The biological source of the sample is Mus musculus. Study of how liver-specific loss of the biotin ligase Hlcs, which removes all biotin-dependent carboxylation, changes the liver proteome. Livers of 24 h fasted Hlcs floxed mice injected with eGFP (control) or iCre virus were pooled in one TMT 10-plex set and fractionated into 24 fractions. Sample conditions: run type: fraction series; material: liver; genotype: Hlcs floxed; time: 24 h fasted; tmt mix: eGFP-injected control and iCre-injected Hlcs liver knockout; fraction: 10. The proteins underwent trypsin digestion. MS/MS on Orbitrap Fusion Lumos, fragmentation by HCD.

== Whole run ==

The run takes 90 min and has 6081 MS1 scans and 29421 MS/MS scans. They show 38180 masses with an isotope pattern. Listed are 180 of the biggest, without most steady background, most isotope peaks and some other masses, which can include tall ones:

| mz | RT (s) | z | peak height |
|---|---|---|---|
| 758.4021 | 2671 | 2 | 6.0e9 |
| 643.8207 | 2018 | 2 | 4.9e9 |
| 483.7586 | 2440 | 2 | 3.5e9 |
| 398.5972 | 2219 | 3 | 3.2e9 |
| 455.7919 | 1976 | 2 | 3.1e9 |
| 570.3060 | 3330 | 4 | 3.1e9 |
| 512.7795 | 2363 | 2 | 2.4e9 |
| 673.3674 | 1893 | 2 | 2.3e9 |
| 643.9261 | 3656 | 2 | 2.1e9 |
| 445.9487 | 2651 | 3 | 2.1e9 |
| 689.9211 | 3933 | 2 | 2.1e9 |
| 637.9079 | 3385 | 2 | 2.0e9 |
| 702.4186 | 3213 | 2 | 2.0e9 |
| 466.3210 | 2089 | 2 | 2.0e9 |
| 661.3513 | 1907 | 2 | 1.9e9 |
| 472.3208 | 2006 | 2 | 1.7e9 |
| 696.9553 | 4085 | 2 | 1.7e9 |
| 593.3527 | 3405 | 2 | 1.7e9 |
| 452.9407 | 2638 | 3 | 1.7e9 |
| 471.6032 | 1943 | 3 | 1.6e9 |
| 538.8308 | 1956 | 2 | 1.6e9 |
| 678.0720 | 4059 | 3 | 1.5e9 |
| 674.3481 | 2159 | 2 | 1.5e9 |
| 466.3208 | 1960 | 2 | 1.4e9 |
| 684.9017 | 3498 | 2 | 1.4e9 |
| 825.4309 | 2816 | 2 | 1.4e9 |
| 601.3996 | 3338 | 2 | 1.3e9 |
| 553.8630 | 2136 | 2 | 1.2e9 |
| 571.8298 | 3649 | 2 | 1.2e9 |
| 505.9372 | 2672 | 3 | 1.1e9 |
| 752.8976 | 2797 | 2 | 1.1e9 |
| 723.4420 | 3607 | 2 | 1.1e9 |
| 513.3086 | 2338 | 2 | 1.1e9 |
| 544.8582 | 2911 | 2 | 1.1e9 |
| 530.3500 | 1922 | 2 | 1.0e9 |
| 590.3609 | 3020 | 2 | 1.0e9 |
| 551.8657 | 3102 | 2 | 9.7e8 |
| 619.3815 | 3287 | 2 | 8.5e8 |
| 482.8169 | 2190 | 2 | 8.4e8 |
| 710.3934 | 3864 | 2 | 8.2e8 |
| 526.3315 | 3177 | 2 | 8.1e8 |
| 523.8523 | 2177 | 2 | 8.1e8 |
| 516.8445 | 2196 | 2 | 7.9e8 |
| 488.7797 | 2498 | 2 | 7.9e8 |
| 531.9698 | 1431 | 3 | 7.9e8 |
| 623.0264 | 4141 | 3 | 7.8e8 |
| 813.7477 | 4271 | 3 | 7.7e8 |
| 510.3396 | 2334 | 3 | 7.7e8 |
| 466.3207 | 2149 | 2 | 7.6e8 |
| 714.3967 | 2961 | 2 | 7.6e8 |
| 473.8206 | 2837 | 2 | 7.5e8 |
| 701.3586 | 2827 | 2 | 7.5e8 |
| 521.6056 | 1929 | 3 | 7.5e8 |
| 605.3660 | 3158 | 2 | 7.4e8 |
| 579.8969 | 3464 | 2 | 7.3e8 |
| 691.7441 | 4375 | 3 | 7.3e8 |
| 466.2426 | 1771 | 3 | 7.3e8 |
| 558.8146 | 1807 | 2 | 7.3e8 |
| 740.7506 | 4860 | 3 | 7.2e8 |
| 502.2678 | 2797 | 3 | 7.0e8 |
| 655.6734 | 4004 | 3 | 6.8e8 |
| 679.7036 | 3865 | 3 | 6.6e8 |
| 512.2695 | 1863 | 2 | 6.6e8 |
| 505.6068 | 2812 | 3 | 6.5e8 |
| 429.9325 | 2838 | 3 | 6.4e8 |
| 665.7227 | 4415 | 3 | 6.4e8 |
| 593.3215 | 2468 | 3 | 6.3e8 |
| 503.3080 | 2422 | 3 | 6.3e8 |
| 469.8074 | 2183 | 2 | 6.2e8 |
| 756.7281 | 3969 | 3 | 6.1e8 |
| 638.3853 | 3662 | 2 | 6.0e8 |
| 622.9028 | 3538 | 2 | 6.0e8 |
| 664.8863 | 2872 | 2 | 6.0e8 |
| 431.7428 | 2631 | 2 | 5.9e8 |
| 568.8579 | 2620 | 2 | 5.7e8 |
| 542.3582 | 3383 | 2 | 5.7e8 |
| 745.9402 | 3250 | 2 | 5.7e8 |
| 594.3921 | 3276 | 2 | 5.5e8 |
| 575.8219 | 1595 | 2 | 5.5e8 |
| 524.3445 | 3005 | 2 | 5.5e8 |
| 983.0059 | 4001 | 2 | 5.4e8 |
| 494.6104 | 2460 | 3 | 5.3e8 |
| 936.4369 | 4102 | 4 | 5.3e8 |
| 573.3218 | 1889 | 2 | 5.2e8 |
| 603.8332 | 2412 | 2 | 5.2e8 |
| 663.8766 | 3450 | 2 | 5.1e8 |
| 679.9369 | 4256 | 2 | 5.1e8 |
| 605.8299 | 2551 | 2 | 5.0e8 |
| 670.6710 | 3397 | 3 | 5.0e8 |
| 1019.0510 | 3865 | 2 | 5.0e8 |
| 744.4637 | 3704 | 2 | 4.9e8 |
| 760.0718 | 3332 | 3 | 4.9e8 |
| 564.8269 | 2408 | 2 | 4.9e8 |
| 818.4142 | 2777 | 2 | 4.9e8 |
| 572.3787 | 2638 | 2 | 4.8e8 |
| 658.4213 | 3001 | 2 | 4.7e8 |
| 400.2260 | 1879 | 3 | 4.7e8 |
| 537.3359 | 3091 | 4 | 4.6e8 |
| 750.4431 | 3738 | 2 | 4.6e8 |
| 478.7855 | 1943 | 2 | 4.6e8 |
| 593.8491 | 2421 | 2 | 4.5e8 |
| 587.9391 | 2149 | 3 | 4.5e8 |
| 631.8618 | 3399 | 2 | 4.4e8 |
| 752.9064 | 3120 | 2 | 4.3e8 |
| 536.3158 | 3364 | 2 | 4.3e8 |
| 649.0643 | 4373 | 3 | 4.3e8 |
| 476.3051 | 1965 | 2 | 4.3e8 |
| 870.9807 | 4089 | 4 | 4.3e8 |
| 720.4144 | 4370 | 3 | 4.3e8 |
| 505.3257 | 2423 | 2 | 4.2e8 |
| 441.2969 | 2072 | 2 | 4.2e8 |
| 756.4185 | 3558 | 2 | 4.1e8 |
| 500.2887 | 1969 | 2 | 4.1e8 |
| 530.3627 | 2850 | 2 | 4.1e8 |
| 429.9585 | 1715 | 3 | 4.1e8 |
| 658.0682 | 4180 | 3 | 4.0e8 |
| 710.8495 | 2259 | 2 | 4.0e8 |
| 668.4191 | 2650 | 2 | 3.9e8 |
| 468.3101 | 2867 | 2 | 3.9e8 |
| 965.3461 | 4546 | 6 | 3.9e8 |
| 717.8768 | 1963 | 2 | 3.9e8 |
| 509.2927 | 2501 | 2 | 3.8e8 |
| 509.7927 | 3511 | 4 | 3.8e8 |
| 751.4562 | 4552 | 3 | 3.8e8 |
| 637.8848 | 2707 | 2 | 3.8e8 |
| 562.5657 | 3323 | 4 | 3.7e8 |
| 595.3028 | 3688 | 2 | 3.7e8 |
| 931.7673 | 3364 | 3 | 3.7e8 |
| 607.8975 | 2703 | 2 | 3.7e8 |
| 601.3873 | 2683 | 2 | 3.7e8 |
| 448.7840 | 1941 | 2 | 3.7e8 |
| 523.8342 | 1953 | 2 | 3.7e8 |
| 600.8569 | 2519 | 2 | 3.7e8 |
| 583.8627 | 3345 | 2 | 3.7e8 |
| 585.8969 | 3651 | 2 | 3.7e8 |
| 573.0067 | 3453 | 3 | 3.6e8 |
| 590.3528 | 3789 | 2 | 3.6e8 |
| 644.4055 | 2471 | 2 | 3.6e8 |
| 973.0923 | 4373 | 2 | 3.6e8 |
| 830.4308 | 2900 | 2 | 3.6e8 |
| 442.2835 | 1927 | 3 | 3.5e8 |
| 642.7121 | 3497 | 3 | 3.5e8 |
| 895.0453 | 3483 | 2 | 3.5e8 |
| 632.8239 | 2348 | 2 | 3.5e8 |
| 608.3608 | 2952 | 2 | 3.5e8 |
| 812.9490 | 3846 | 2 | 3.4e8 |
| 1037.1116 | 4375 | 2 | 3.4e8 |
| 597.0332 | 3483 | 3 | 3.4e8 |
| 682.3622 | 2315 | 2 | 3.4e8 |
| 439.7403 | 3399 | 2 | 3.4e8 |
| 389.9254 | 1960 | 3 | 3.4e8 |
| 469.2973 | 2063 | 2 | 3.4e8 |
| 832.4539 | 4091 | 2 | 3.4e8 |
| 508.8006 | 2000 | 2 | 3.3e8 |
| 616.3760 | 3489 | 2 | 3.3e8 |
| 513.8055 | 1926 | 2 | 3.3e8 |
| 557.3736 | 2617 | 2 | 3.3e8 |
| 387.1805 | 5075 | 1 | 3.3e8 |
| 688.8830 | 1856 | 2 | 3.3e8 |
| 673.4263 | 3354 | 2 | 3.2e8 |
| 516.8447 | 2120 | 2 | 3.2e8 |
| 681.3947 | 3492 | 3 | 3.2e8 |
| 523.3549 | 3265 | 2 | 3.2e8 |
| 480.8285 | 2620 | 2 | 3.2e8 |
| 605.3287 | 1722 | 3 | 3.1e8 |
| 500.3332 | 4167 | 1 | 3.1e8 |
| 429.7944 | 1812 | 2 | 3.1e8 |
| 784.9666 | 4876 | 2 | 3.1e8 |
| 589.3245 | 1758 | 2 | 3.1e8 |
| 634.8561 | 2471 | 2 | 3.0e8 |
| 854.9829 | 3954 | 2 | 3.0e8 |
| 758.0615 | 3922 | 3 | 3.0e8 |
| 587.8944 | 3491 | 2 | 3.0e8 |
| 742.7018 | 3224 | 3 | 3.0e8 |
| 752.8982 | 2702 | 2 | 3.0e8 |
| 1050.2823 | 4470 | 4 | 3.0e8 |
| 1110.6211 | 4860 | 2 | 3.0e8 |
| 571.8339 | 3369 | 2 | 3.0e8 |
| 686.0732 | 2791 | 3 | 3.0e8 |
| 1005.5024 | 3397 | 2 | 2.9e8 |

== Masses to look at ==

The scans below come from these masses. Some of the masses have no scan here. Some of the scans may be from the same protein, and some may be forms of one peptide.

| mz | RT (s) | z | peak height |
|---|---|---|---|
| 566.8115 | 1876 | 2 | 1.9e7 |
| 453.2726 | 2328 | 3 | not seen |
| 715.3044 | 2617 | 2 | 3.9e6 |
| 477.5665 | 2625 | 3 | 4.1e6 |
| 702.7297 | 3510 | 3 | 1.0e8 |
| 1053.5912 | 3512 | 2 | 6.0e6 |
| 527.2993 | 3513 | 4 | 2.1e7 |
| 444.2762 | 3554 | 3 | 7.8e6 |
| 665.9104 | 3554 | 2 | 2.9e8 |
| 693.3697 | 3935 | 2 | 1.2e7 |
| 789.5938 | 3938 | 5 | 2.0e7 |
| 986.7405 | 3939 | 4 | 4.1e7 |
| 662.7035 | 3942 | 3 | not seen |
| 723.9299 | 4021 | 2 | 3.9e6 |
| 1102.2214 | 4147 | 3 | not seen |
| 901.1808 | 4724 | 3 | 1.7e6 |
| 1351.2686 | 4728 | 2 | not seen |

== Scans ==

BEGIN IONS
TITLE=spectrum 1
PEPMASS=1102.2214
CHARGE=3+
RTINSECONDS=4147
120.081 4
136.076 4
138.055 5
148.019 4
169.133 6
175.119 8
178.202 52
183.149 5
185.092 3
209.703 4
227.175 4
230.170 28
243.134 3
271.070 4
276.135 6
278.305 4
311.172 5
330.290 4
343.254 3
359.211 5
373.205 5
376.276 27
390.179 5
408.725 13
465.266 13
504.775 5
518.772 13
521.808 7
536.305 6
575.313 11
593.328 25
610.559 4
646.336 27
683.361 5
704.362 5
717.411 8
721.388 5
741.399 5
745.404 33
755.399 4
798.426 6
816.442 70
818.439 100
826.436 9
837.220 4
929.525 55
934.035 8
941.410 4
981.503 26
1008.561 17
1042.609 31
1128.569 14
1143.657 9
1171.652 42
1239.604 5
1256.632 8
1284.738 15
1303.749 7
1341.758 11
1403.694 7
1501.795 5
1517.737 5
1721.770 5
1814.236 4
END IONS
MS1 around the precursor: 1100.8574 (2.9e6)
Ions assigned:
376.276  y1 +K(+229.16)
536.305  y2 +C(+57.02)
593.328  y3 +G
721.388  y4 +Q
818.439  y5 +P
981.503  y6 +Y
1128.569  y7 +F
1256.632  y8 +Q
1403.694  y9 +F
1517.737  y10 +N
646.336  b5
745.404  b6 +V
816.442  b7 +A
929.525  b8 +L
1042.609  b9 +L
1171.652  b10 +E
1284.738  b11 +L
1341.758  b12 +G
1501.795  b13 +C(+57.02)
575.313  y3-H2O
704.362  y4-NH3
1239.604  y8-NH3
798.426  b7-H2O
717.411  a6
1143.657  a10
227.175  int(LL)
243.134  int(LE)
276.135  int(FQ)
390.179  int(NFQ)
120.081  immonium F
136.076  immonium Y
230.170  whole tag
Peptide: (+229.16)-GTSGNVALLELGC(+57.02)GTGANFQFYPQGC(+57.02)K(+229.16)
Estimated confidence: 99%
Source protein: Thiol S-methyltransferase TMT1B (Tmt1b, Q9DD20)

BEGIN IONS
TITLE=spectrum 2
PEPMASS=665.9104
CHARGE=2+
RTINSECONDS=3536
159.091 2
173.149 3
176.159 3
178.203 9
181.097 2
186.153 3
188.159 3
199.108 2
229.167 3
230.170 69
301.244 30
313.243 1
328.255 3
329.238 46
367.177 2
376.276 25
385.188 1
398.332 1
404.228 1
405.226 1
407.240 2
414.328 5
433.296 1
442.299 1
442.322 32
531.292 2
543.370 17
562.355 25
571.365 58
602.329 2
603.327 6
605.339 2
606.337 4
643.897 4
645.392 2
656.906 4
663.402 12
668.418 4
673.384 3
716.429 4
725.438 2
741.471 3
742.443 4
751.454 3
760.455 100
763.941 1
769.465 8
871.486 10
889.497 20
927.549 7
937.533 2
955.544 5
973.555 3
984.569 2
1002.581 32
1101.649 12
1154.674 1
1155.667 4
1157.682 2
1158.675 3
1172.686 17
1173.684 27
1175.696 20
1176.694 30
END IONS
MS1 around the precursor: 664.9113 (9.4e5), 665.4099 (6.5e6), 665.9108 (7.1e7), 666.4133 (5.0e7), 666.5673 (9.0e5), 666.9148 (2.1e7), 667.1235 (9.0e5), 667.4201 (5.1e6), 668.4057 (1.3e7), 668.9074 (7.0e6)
Ions assigned:
376.276  y1 +K(+229.16)
562.355  y2 +W
663.402  y3 +T
760.455  y4 +P
889.497  y5 +E
1002.581  y6 +L
329.238  b1 +(+229.16)-V
442.322  b2 +L
571.365  b3 +E
668.418  b4 +P
769.465  b5 +T
955.544  b6 +W
645.392  y3-H2O
742.443  y4-H2O
871.486  y5-H2O
984.569  y6-H2O
751.454  b5-H2O
937.533  b6-H2O
301.244  a1
414.328  a2
543.370  a3
741.471  a5
927.549  a6
656.906  parent-H2O++
181.097  int(PT-H2O)
199.108  int(PT)
367.177  int(PTW-H2O)
385.188  int(PTW)
159.091  immonium W
230.170  whole tag
Peptide: (+229.16)-VLEPTWK(+229.16)
Estimated confidence: 99%
Source protein: Thiol S-methyltransferase TMT1B (Tmt1b, Q9DD20)

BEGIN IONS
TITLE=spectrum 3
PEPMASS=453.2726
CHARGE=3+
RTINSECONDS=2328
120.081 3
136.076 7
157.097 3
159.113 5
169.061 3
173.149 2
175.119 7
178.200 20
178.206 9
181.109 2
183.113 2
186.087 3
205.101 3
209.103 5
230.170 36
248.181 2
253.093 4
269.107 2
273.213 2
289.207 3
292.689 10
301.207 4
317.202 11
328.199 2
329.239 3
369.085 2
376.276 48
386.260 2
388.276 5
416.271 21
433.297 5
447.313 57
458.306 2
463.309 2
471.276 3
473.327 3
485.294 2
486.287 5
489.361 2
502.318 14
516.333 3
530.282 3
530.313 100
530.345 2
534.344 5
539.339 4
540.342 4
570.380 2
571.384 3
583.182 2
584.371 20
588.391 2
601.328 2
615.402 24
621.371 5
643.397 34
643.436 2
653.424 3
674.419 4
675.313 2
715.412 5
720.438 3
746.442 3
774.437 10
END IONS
Ions assigned:
376.276  y1 +K(+229.16)
447.313  y2 +A
584.371  y3 +H
292.689  y3++
715.412  y4 +M
317.202  b1 +(+229.16)-S
416.271  b2 +V
530.313  b3 +N
643.397  b4 +I
774.437  b5 +M
289.207  a1
388.276  a2
502.318  a3
615.402  a4
746.442  a5
181.109  int(HA-CO)
209.103  int(HA)
269.107  int(MH)
230.170  whole tag
Peptide: (+229.16)-SVNIMHAK(+229.16)
Estimated confidence: 99%
Source protein: Cytochrome P450 CYP4F13 (Cyp4f13, Q99N19)

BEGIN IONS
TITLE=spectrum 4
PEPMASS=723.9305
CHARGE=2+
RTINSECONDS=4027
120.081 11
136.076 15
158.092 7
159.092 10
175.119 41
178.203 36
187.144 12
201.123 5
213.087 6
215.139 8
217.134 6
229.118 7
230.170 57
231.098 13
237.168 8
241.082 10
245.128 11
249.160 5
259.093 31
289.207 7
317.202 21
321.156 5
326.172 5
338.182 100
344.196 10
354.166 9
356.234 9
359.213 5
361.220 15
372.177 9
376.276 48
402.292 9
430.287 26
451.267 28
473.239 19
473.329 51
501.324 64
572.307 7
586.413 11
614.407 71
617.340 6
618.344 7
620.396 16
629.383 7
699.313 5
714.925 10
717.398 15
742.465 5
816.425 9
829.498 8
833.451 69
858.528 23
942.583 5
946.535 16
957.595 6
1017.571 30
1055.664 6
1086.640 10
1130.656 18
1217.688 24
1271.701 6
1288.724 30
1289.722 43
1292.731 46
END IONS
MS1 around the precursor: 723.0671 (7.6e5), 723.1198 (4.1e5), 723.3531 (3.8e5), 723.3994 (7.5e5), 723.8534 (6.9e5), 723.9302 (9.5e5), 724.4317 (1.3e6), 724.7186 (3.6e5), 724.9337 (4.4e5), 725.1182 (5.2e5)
Ions assigned:
175.119  y1 +R
361.220  y3 +VS
833.451  y7
946.535  y8 +I
1017.571  y9 +A
1130.656  y10 +L
317.202  b1 +(+229.16)-S
430.287  b2 +L
501.324  b3 +A
614.407  b4 +I
858.528  b6 +PF
957.595  b7 +V
1086.640  b8 +E
158.092  y1-NH3
344.196  y3-NH3
473.239  y4-NH3
572.307  y5-NH3
816.425  y7-NH3
289.207  a1
402.292  a2
473.329  a3
586.413  a4
714.925  parent-H2O++
201.123  int(VE-CO)
217.134  int(PF-CO)
229.118  int(VE)
245.128  int(PF)
120.081  immonium F
230.170  whole tag
Peptide: (+229.16)-SLAIPFVEVSR
Estimated confidence: 99%
Source protein: Indoleamine 2,3-dioxygenase 2 (Ido2, Q8R0V5)

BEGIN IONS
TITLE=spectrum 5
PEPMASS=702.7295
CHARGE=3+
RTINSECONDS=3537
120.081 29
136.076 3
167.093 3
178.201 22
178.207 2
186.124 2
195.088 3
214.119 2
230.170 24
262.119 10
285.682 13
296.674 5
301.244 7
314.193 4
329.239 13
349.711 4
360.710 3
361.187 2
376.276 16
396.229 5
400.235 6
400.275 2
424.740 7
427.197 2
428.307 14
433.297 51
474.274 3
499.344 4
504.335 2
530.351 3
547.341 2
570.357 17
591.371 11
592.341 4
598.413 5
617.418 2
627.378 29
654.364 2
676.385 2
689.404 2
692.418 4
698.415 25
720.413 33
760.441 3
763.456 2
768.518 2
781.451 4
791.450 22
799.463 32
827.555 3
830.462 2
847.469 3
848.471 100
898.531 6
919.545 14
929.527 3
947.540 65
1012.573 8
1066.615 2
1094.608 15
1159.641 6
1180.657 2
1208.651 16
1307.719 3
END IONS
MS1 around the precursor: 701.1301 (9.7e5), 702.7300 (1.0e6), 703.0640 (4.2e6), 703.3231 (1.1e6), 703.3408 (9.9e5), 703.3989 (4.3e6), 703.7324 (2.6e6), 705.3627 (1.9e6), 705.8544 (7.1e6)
Ions assigned:
376.276  y1 +K(+229.16)
433.297  y2 +G
570.357  y3 +H
285.682  y3++
627.378  y4 +G
314.193  y4++
698.415  y5 +A
349.711  y5++
799.463  y6 +T
400.235  y6++
898.531  y7 +V
1012.573  y8 +N
1159.641  y9 +F
329.239  b1 +(+229.16)-V
428.307  b2 +V
591.371  b3 +Y
720.413  b4 +E
791.450  b5 +A
848.471  b6 +G
947.540  b7 +V
1094.608  b8 +F
1208.651  b9 +N
1307.719  b10 +V
781.451  y6-H2O
830.462  b6-H2O
929.527  b7-H2O
301.244  a1
692.418  a4
763.456  a5
919.545  a7
1066.615  a8
1180.657  a9
167.093  int(GH-CO)
186.124  int(NV-CO)
195.088  int(GH)
214.119  int(NV)
262.119  int(FN)
361.187  int(VFN)
120.081  immonium F
136.076  immonium Y
230.170  whole tag
Peptide: (+229.16)-VVYEAGVFNVTAGHGK(+229.16)
Estimated confidence: 99%
Source protein: Dihydropyrimidinase (Dpys, Q9EQF5)

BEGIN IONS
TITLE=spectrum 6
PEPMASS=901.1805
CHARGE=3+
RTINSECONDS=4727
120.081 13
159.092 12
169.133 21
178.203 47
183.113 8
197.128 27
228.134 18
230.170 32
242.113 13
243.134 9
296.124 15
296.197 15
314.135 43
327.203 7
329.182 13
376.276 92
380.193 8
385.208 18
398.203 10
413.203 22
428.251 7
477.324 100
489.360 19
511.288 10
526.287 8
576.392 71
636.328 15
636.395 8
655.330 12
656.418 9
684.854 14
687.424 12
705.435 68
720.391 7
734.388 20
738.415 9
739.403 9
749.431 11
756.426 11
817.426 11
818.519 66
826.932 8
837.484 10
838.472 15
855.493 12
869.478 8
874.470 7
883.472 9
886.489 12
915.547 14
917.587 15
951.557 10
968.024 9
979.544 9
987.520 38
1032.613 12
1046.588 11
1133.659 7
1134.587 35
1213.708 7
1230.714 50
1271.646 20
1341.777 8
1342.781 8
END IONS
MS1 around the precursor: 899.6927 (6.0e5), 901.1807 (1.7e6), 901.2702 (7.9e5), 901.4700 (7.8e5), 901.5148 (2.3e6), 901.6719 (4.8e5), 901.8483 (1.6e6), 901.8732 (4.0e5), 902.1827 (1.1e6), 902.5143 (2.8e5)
Ions assigned:
376.276  y1 +K(+229.16)
477.324  y2 +T
576.392  y3 +V
705.435  y4 +E
818.519  y5 +L
917.587  y6 +V
1032.613  y7 +D
1133.659  y8 +T
1230.714  y9 +P
228.134  b2 +LN
329.182  b3 +T
756.426  b7
855.493  b8 +V
687.424  y4-H2O
398.203  b4-H2O
511.288  b5-H2O
738.415  b7-H2O
739.403  b7-NH3
837.484  b8-H2O
838.472  b8-NH3
951.557  b9-NH3
243.134  int(LE)
296.124  int(PTD-H2O)
314.135  int(PTD)
327.203  int(QVV)
413.203  int(PTDV)
428.251  int(SIQV)
526.287  int(PTDVL)
655.330  int(PTDVLE)
230.170  whole tag
Peptide: LNTSIQVVLLSATMPTDVLEVTK(+229.16)
Estimated confidence: 99%
Source protein: Eukaryotic initiation factor 4A-II (Eif4a2, P10630)

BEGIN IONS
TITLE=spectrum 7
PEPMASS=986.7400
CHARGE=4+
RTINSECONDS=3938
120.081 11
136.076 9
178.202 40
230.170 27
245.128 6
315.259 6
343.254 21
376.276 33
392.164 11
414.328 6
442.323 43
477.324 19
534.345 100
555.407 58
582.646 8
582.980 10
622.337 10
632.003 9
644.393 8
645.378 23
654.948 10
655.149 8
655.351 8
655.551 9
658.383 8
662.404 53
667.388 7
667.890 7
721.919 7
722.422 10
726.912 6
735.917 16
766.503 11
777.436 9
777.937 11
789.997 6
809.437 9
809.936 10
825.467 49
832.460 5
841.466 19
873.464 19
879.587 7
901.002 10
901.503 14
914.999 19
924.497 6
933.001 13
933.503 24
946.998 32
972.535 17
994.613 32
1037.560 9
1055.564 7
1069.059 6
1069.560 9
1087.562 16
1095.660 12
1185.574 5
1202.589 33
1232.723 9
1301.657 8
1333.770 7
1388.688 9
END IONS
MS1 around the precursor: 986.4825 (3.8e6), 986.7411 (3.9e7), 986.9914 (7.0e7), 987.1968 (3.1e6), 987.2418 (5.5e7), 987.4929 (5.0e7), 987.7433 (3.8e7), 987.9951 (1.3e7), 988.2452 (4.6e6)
Ions assigned:
376.276  y1 +K(+229.16)
477.324  y2 +T
534.345  y3 +G
662.404  y4 +Q
825.467  y5 +Y
972.535  y6 +F
1087.562  y7 +D
1202.589  y8 +D
1301.657  y9 +V
1388.688  y10 +S
343.254  b1 +(+229.16)-L
442.323  b2 +V
555.407  b3 +L
766.503  b6 +PGG
879.587  b7 +I
994.613  b8 +D
1095.660  b9 +T
1232.723  b10 +H
1333.770  b11 +T
667.388  b11++
735.917  b12++ +H
809.437  b13++ +M(+15.99)
873.464  b14++ +Q
582.646  b14+++
946.998  b15++ +F
1069.059  b17++ +PF
644.393  y4-H2O
645.378  y4-NH3
1069.560  y7-H2O
658.383  b11-H2O++
726.912  b12-H2O++
315.259  a1
414.328  a2
245.128  int(FP)
392.164  int(PFM(+15.99))
120.081  immonium F
136.076  immonium Y
230.170  whole tag
582.980  b14+++ 13C
667.890  b11++ 13C
809.936  b13++ 13C
Peptide: (+229.16)-LVLPGGIDTHTHM(+15.99)QFPFM(+15.99)GSQSVDDFYQGTK(+229.16)
Estimated confidence: 99%
Source protein: Dihydropyrimidinase (Dpys, Q9EQF5)

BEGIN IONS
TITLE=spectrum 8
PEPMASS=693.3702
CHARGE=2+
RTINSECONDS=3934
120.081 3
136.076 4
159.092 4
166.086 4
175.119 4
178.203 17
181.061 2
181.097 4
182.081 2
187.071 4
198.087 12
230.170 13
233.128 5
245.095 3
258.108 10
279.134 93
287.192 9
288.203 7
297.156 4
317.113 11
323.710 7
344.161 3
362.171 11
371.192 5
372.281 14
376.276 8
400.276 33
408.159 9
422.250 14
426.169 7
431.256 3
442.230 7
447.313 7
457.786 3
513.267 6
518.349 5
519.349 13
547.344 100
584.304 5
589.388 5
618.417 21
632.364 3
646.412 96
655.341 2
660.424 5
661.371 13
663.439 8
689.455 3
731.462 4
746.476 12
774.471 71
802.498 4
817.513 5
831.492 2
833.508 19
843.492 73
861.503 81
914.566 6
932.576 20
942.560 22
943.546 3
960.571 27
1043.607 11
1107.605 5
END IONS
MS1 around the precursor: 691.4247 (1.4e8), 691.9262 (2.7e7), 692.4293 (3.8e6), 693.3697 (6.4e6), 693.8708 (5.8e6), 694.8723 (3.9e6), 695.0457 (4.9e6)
Ions assigned:
182.081  y1 +Y
279.134  y2 +P
426.169  y3 +M(+15.99)
287.192  b1 +(+229.16)-G
400.276  b2 +I
547.344  b3 +F
646.412  b4 +V
774.471  b5 +Q
861.503  b6 +S
960.571  b7 +V
1107.605  b8 +M(+15.99)
362.171  y3-CH4SO
408.159  y3-H2O
843.492  b6-H2O
942.560  b7-H2O
943.546  b7-NH3
1043.607  b8-CH4SO
372.281  a2
519.349  a3
618.417  a4
746.476  a5
833.508  a6
932.576  a7
661.371  parent-CH4SO++
245.095  int(M(+15.99)P)
120.081  immonium F
136.076  immonium Y
230.170  whole tag
Peptide: (+229.16)-GIFVQSVM(+15.99)PY
Estimated confidence: 99%
Source protein: Very-long-chain 3-oxoacyl-CoA reductase (Hsd17b12, O70503)

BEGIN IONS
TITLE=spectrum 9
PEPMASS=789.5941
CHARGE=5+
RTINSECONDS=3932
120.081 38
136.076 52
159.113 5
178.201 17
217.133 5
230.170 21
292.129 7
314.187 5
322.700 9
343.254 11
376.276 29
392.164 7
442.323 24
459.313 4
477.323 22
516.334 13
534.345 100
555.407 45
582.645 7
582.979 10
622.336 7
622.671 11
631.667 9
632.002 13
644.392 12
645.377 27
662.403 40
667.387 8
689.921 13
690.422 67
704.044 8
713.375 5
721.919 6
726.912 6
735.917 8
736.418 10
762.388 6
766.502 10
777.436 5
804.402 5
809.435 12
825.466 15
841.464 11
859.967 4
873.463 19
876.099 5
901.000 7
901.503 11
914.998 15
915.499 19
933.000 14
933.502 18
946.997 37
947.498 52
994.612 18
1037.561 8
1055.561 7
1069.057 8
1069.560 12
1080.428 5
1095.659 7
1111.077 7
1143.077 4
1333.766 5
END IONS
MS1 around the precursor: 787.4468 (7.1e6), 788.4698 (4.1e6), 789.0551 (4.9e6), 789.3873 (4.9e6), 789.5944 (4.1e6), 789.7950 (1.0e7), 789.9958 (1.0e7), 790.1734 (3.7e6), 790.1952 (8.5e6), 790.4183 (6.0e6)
The same neutral mass as scan 7, at another charge and at about the same time. The peaks in common include that scan's b14+++, b15++, b17++, y1, y2, y3, y4 and y5.
Ions assigned:
376.276  y1 +K(+229.16)
477.323  y2 +T
534.345  y3 +G
662.403  y4 +Q
825.466  y5 +Y
343.254  b1 +(+229.16)-L
442.323  b2 +V
555.407  b3 +L
766.502  b6 +PGG
994.612  b8 +ID
1095.659  b9 +T
1333.766  b11 +HT
667.387  b11++
735.917  b12++ +H
809.435  b13++ +M(+15.99)
873.463  b14++ +Q
582.645  b14+++
946.997  b15++ +F
631.667  b15+++
1069.057  b17++ +PF
459.313  y2-H2O
516.334  y3-H2O
644.392  y4-H2O
645.377  y4-NH3
322.700  y4-H2O++
1069.560  y7-H2O
726.912  b12-H2O++
292.129  int(YQ)
392.164  int(PFM(+15.99))
120.081  immonium F
136.076  immonium Y
230.170  whole tag
582.979  b14+++ 13C
632.002  b15+++ 13C
736.418  b12++ 13C
947.498  b15++ 13C
Peptide: (+229.16)-LVLPGGIDTHTHM(+15.99)QFPFM(+15.99)GSQSVDDFYQGTK(+229.16)
Estimated confidence: 99%
Source protein: Dihydropyrimidinase (Dpys, Q9EQF5)

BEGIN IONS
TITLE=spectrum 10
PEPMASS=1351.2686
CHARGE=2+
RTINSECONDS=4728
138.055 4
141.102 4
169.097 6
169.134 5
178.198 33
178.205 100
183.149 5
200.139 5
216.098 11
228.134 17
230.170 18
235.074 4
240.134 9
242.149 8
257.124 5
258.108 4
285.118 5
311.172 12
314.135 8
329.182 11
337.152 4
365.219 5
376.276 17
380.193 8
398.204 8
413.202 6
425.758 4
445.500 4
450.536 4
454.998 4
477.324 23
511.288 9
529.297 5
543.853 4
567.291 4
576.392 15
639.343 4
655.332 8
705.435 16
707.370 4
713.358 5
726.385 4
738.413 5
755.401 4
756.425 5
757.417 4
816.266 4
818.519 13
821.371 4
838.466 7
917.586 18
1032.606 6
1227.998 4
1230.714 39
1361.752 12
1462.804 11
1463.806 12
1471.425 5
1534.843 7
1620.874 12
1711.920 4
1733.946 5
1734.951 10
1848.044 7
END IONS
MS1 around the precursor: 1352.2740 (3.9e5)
Same neutral mass as scan 6, at another charge and at about the same time. Shared peaks include scan 6's y1, y2, y3, y4, y5, y6, y7 and y9.
Ions assigned:
376.276  y1 +K(+229.16)
477.324  y2 +T
576.392  y3 +V
705.435  y4 +E
818.519  y5 +L
917.586  y6 +V
1032.606  y7 +D
1230.714  y9 +PT
1361.752  y10 +M
1462.804  y11 +T
1620.874  y13 +SA
1733.946  y14 +L
228.134  b2 +LN
329.182  b3 +T
529.297  b5 +SI
756.425  b7 +QV
311.172  b3-H2O
398.204  b4-H2O
511.288  b5-H2O
639.343  b6-H2O
738.413  b7-H2O
838.466  b8-NH3
200.139  a2
216.098  int(NT)
242.149  int(IQ)
314.135  int(PTD)
413.202  int(PTDV)
655.332  int(PTDVLE)
230.170  whole tag
1463.806  y11 13C
1734.951  y14 13C
Peptide: LNTSIQVVLLSATMPTDVLEVTK(+229.16)
Estimated confidence: 99%
Source protein: Eukaryotic initiation factor 4A-II (Eif4a2, P10630)

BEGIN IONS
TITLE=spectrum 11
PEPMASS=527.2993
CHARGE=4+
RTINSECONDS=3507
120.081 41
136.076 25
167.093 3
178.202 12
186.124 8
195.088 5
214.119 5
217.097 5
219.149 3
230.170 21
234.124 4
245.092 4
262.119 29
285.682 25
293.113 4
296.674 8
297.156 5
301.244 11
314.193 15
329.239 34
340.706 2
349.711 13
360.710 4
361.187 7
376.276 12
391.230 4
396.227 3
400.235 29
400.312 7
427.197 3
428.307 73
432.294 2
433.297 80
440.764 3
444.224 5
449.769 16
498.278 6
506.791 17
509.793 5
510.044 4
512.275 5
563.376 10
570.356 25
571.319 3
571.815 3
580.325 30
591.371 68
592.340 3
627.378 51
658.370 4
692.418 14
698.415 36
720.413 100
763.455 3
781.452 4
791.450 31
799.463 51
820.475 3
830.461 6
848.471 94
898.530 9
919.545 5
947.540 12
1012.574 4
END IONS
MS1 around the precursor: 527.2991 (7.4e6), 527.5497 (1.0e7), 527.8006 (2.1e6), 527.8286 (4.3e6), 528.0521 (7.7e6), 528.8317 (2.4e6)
The same neutral mass as scan 5, in a different charge state and at about the same time. The peaks in common include that scan's y4, y4++, y5, y5++, y6, y6++, y7 and y8.
Ions assigned:
376.276  y1 +K(+229.16)
433.297  y2 +G
570.356  y3 +H
285.682  y3++
627.378  y4 +G
314.193  y4++
698.415  y5 +A
349.711  y5++
799.463  y6 +T
400.235  y6++
898.530  y7 +V
449.769  y7++
1012.574  y8 +N
506.791  y8++
580.325  y9++ +F
658.370  y11++ +GV
329.239  b1 +(+229.16)-V
428.307  b2 +V
591.371  b3 +Y
720.413  b4 +E
791.450  b5 +A
848.471  b6 +G
947.540  b7 +V
781.452  y6-H2O
391.230  y6-H2O++
440.764  y7-H2O++
498.278  y8-NH3++
571.319  y9-H2O++
571.815  y9-NH3++
830.461  b6-H2O
301.244  a1
400.312  a2
563.376  a3
692.418  a4
763.455  a5
820.475  a6
919.545  a7
167.093  int(GH-CO)
186.124  int(NV-CO)
195.088  int(GH)
214.119  int(NV)
234.124  int(FN-CO)
262.119  int(FN)
293.113  int(YE)
361.187  int(VFN)
120.081  immonium F
136.076  immonium Y
230.170  whole tag
Peptide: (+229.16)-VVYEAGVFNVTAGHGK(+229.16)
Estimated confidence: 99%
Source protein: Dihydropyrimidinase (Dpys, Q9EQF5)

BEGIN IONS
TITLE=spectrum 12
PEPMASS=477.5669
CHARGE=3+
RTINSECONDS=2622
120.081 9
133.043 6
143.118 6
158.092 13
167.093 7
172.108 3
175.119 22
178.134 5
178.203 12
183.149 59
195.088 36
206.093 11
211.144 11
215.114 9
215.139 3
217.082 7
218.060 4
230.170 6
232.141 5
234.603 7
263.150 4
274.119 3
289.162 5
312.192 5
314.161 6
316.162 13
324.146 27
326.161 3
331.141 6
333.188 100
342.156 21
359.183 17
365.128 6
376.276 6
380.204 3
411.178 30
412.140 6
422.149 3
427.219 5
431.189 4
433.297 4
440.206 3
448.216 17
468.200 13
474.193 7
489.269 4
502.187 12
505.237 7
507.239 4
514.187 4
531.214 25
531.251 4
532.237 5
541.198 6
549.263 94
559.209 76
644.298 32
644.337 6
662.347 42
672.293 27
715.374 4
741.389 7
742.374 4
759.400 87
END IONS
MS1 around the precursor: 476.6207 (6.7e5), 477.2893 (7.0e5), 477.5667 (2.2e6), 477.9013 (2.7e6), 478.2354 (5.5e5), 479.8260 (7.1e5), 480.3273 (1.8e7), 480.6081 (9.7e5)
Ions assigned:
175.119  y1 +R
232.141  y2 +G
333.188  y3 +T
448.216  y4 +D
549.263  y5 +T
662.347  y6 +I
759.400  y7 +P
380.204  y7++
195.088  b2 +HG
342.156  b3 +F
502.187  b4 +C(+57.02)
559.209  b5 +G
672.293  b6 +I
158.092  y1-NH3
215.114  y2-NH3
316.162  y3-NH3
431.189  y4-NH3
531.251  y5-H2O
532.237  y5-NH3
644.337  y6-H2O
741.389  y7-H2O
742.374  y7-NH3
324.146  b3-H2O
541.198  b5-H2O
167.093  a2
314.161  a3
474.193  a4
531.214  a5
644.298  a6
183.149  int(IP-CO)
211.144  int(IP)
215.139  int(IT)
217.082  int(TD)
218.060  int(C(+57.02)G)
312.192  int(PIT)
331.141  int(C(+57.02)GI)
365.128  int(GFC(+57.02))
422.149  int(GFC(+57.02)G)
427.219  int(PITD)
120.081  immonium F
133.043  immonium C(cam)
Peptide: HGFC(+57.02)GIPITDTGR
Estimated confidence: 99%
Source protein: Inosine-5'-monophosphate dehydrogenase 2 (Impdh2, P24547)

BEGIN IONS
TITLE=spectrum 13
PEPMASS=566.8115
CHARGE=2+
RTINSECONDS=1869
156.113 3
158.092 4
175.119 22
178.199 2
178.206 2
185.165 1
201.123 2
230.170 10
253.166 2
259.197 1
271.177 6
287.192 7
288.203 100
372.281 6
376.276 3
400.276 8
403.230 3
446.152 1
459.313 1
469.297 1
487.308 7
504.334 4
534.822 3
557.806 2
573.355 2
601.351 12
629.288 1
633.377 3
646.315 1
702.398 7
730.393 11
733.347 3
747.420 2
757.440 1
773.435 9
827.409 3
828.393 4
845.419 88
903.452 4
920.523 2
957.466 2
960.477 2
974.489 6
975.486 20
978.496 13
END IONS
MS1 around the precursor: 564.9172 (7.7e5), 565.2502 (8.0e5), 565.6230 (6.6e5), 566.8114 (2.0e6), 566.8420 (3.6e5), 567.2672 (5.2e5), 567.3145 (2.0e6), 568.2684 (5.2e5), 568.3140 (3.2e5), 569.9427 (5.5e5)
Ions assigned:
175.119  y1 +R
288.203  y2 +I
403.230  y3 +D
646.315  y5 +NE
733.347  y6 +S
287.192  b1 +(+229.16)-G
400.276  b2 +L
487.308  b3 +S
601.351  b4 +N
730.393  b5 +E
845.419  b6 +D
158.092  y1-NH3
271.177  y2-NH3
629.288  y5-NH3
469.297  b3-H2O
827.409  b6-H2O
828.393  b6-NH3
259.197  a1
372.281  a2
459.313  a3
573.355  a4
702.398  a5
557.806  parent-H2O++
201.123  int(LS)
446.152  int(SNED)
230.170  whole tag
Peptide: (+229.16)-GLSNEDIR
Estimated confidence: 99%
Source protein: Cytochrome P450 CYP4F13 (Cyp4f13, Q99N19)

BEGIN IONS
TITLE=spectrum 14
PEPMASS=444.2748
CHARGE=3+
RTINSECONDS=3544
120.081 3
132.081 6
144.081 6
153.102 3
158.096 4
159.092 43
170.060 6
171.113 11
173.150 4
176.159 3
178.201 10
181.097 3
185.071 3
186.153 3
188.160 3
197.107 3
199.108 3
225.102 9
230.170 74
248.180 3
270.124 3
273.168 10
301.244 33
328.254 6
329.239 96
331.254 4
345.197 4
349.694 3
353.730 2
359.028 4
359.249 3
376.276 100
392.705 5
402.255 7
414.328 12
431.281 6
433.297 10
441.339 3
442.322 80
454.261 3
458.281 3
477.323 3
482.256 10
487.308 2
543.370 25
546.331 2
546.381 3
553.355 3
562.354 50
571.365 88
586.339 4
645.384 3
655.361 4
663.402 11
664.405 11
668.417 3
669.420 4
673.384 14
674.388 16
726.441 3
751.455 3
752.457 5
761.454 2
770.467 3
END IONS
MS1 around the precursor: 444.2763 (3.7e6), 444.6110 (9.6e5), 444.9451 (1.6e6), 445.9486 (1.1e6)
The same neutral mass as scan 2, in a different charge state and at about the same time. Shared peaks include scan 2's b1, b2, b3, b4, y1, y2 and y3.
Ions assigned:
376.276  y1 +K(+229.16)
562.354  y2 +W
663.402  y3 +T
329.239  b1 +(+229.16)-V
442.322  b2 +L
571.365  b3 +E
668.417  b4 +P
359.249  y1-NH3
273.168  y2-NH3++
553.355  b3-H2O
751.455  b5-H2O
301.244  a1
414.328  a2
543.370  a3
171.113  int(PT-CO)
181.097  int(PT-H2O)
199.108  int(PT)
159.092  immonium W
230.170  whole tag
Peptide: (+229.16)-VLEPTWK(+229.16)
Estimated confidence: 98%
Source protein: Thiol S-methyltransferase TMT1B (Tmt1b, Q9DD20)

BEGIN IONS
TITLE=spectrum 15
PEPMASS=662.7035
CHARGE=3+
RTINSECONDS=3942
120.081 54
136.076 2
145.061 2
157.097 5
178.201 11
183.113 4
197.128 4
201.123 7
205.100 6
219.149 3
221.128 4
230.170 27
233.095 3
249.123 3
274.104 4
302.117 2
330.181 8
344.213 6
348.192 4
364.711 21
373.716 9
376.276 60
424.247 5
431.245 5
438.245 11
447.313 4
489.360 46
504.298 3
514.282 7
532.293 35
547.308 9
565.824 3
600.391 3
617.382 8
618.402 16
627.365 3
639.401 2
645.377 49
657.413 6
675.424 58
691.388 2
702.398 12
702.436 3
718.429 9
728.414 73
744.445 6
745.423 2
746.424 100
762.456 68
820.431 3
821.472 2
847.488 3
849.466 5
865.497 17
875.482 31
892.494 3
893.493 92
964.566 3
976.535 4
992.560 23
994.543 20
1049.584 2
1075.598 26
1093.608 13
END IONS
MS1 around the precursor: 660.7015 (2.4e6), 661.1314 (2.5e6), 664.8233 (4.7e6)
Ions assigned:
376.276  y1 +K(+229.16)
489.360  y2 +L
618.402  y3 +E
675.424  y4 +G
762.456  y5 +S
994.543  y7 +TM
547.308  y8++ +V
344.213  b1 +(+229.16)-N
431.245  b2 +S
532.293  b3 +T
645.377  b4 +L
746.424  b5 +T
893.493  b6 +F
992.560  b7 +V
1093.608  b8 +T
600.391  y3-H2O
657.413  y4-H2O
744.445  y5-H2O
745.423  y5-NH3
438.245  y6-H2O++
976.535  y7-H2O
514.282  b3-H2O
627.365  b4-H2O
728.414  b5-H2O
875.482  b6-H2O
1075.598  b8-H2O
504.298  a3
617.382  a4
718.429  a5
865.497  a6
964.566  a7
145.061  int(SG)
183.113  int(VT-H2O)
201.123  int(VT)
205.100  int(TM-CO)
221.128  int(TF-CO)
233.095  int(TM)
249.123  int(TF)
274.104  int(SGE)
330.181  int(TFV-H2O)
348.192  int(TFV)
120.081  immonium F
230.170  whole tag
Peptide: (+229.16)-NSTLTFVTMSGELK(+229.16)
Estimated confidence: 99%
Source protein: Phenazine biosynthesis-like domain-containing protein 2 (Pbld2, Q9CXN7) (or a close relative)

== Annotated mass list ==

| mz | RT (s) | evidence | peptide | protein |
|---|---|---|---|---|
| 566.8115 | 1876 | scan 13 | (+229.16)-GLSNEDIR | Cyp4f13 |
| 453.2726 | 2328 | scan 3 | (+229.16)-SVNIMHAK(+229.16) | Cyp4f13 |
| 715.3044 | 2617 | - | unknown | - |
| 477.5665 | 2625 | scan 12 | HGFC(+57.02)GIPITDTGR | Impdh2 |
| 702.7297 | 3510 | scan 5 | (+229.16)-VVYEAGVFNVTAGHGK(+229.16) | Dpys |
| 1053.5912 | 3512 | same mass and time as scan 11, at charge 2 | (+229.16)-VVYEAGVFNVTAGHGK(+229.16) | Dpys |
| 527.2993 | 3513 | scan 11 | (+229.16)-VVYEAGVFNVTAGHGK(+229.16) | Dpys |
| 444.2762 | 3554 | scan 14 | (+229.16)-VLEPTWK(+229.16) | Tmt1b |
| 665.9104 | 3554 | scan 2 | (+229.16)-VLEPTWK(+229.16) | Tmt1b |
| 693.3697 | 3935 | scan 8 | (+229.16)-GIFVQSVM(+15.99)PY | Hsd17b12 |
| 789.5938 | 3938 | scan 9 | (+229.16)-LVLPGGIDTHTHM(+15.99)QFPFM(+15.99)GSQSVDDFYQGTK(+229.16) | Dpys |
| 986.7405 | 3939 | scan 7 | (+229.16)-LVLPGGIDTHTHM(+15.99)QFPFM(+15.99)GSQSVDDFYQGTK(+229.16) | Dpys |
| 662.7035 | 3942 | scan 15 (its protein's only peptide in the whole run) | (+229.16)-NSTLTFVTMSGELK(+229.16) | Pbld2 (or a close relative) (rests on one peptide) |
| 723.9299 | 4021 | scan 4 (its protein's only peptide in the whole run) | (+229.16)-SLAIPFVEVSR | Ido2 (rests on one peptide) |
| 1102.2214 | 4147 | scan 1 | (+229.16)-GTSGNVALLELGC(+57.02)GTGANFQFYPQGC(+57.02)K(+229.16) | Tmt1b |
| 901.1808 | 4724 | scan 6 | LNTSIQVVLLSATMPTDVLEVTK(+229.16) | Eif4a2 |
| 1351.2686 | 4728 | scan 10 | LNTSIQVVLLSATMPTDVLEVTK(+229.16) | Eif4a2 |

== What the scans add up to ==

- Scans 1, 2 and 14: 2 peptides of Thiol S-methyltransferase TMT1B (Tmt1b, Q9DD20). These scans cover residues 67-93 and 190-196 of its 244 residues.
- Scans 3 and 13: 2 peptides of Cytochrome P450 CYP4F13 (Cyp4f13, Q99N19). These scans cover residues 170-177 and 311-318 of its 523 residues.
- Scans 5, 7, 9 and 11: 2 peptides of Dihydropyrimidinase (Dpys, Q9EQF5). These scans cover residues 58-88 and 446-461 of its 519 residues.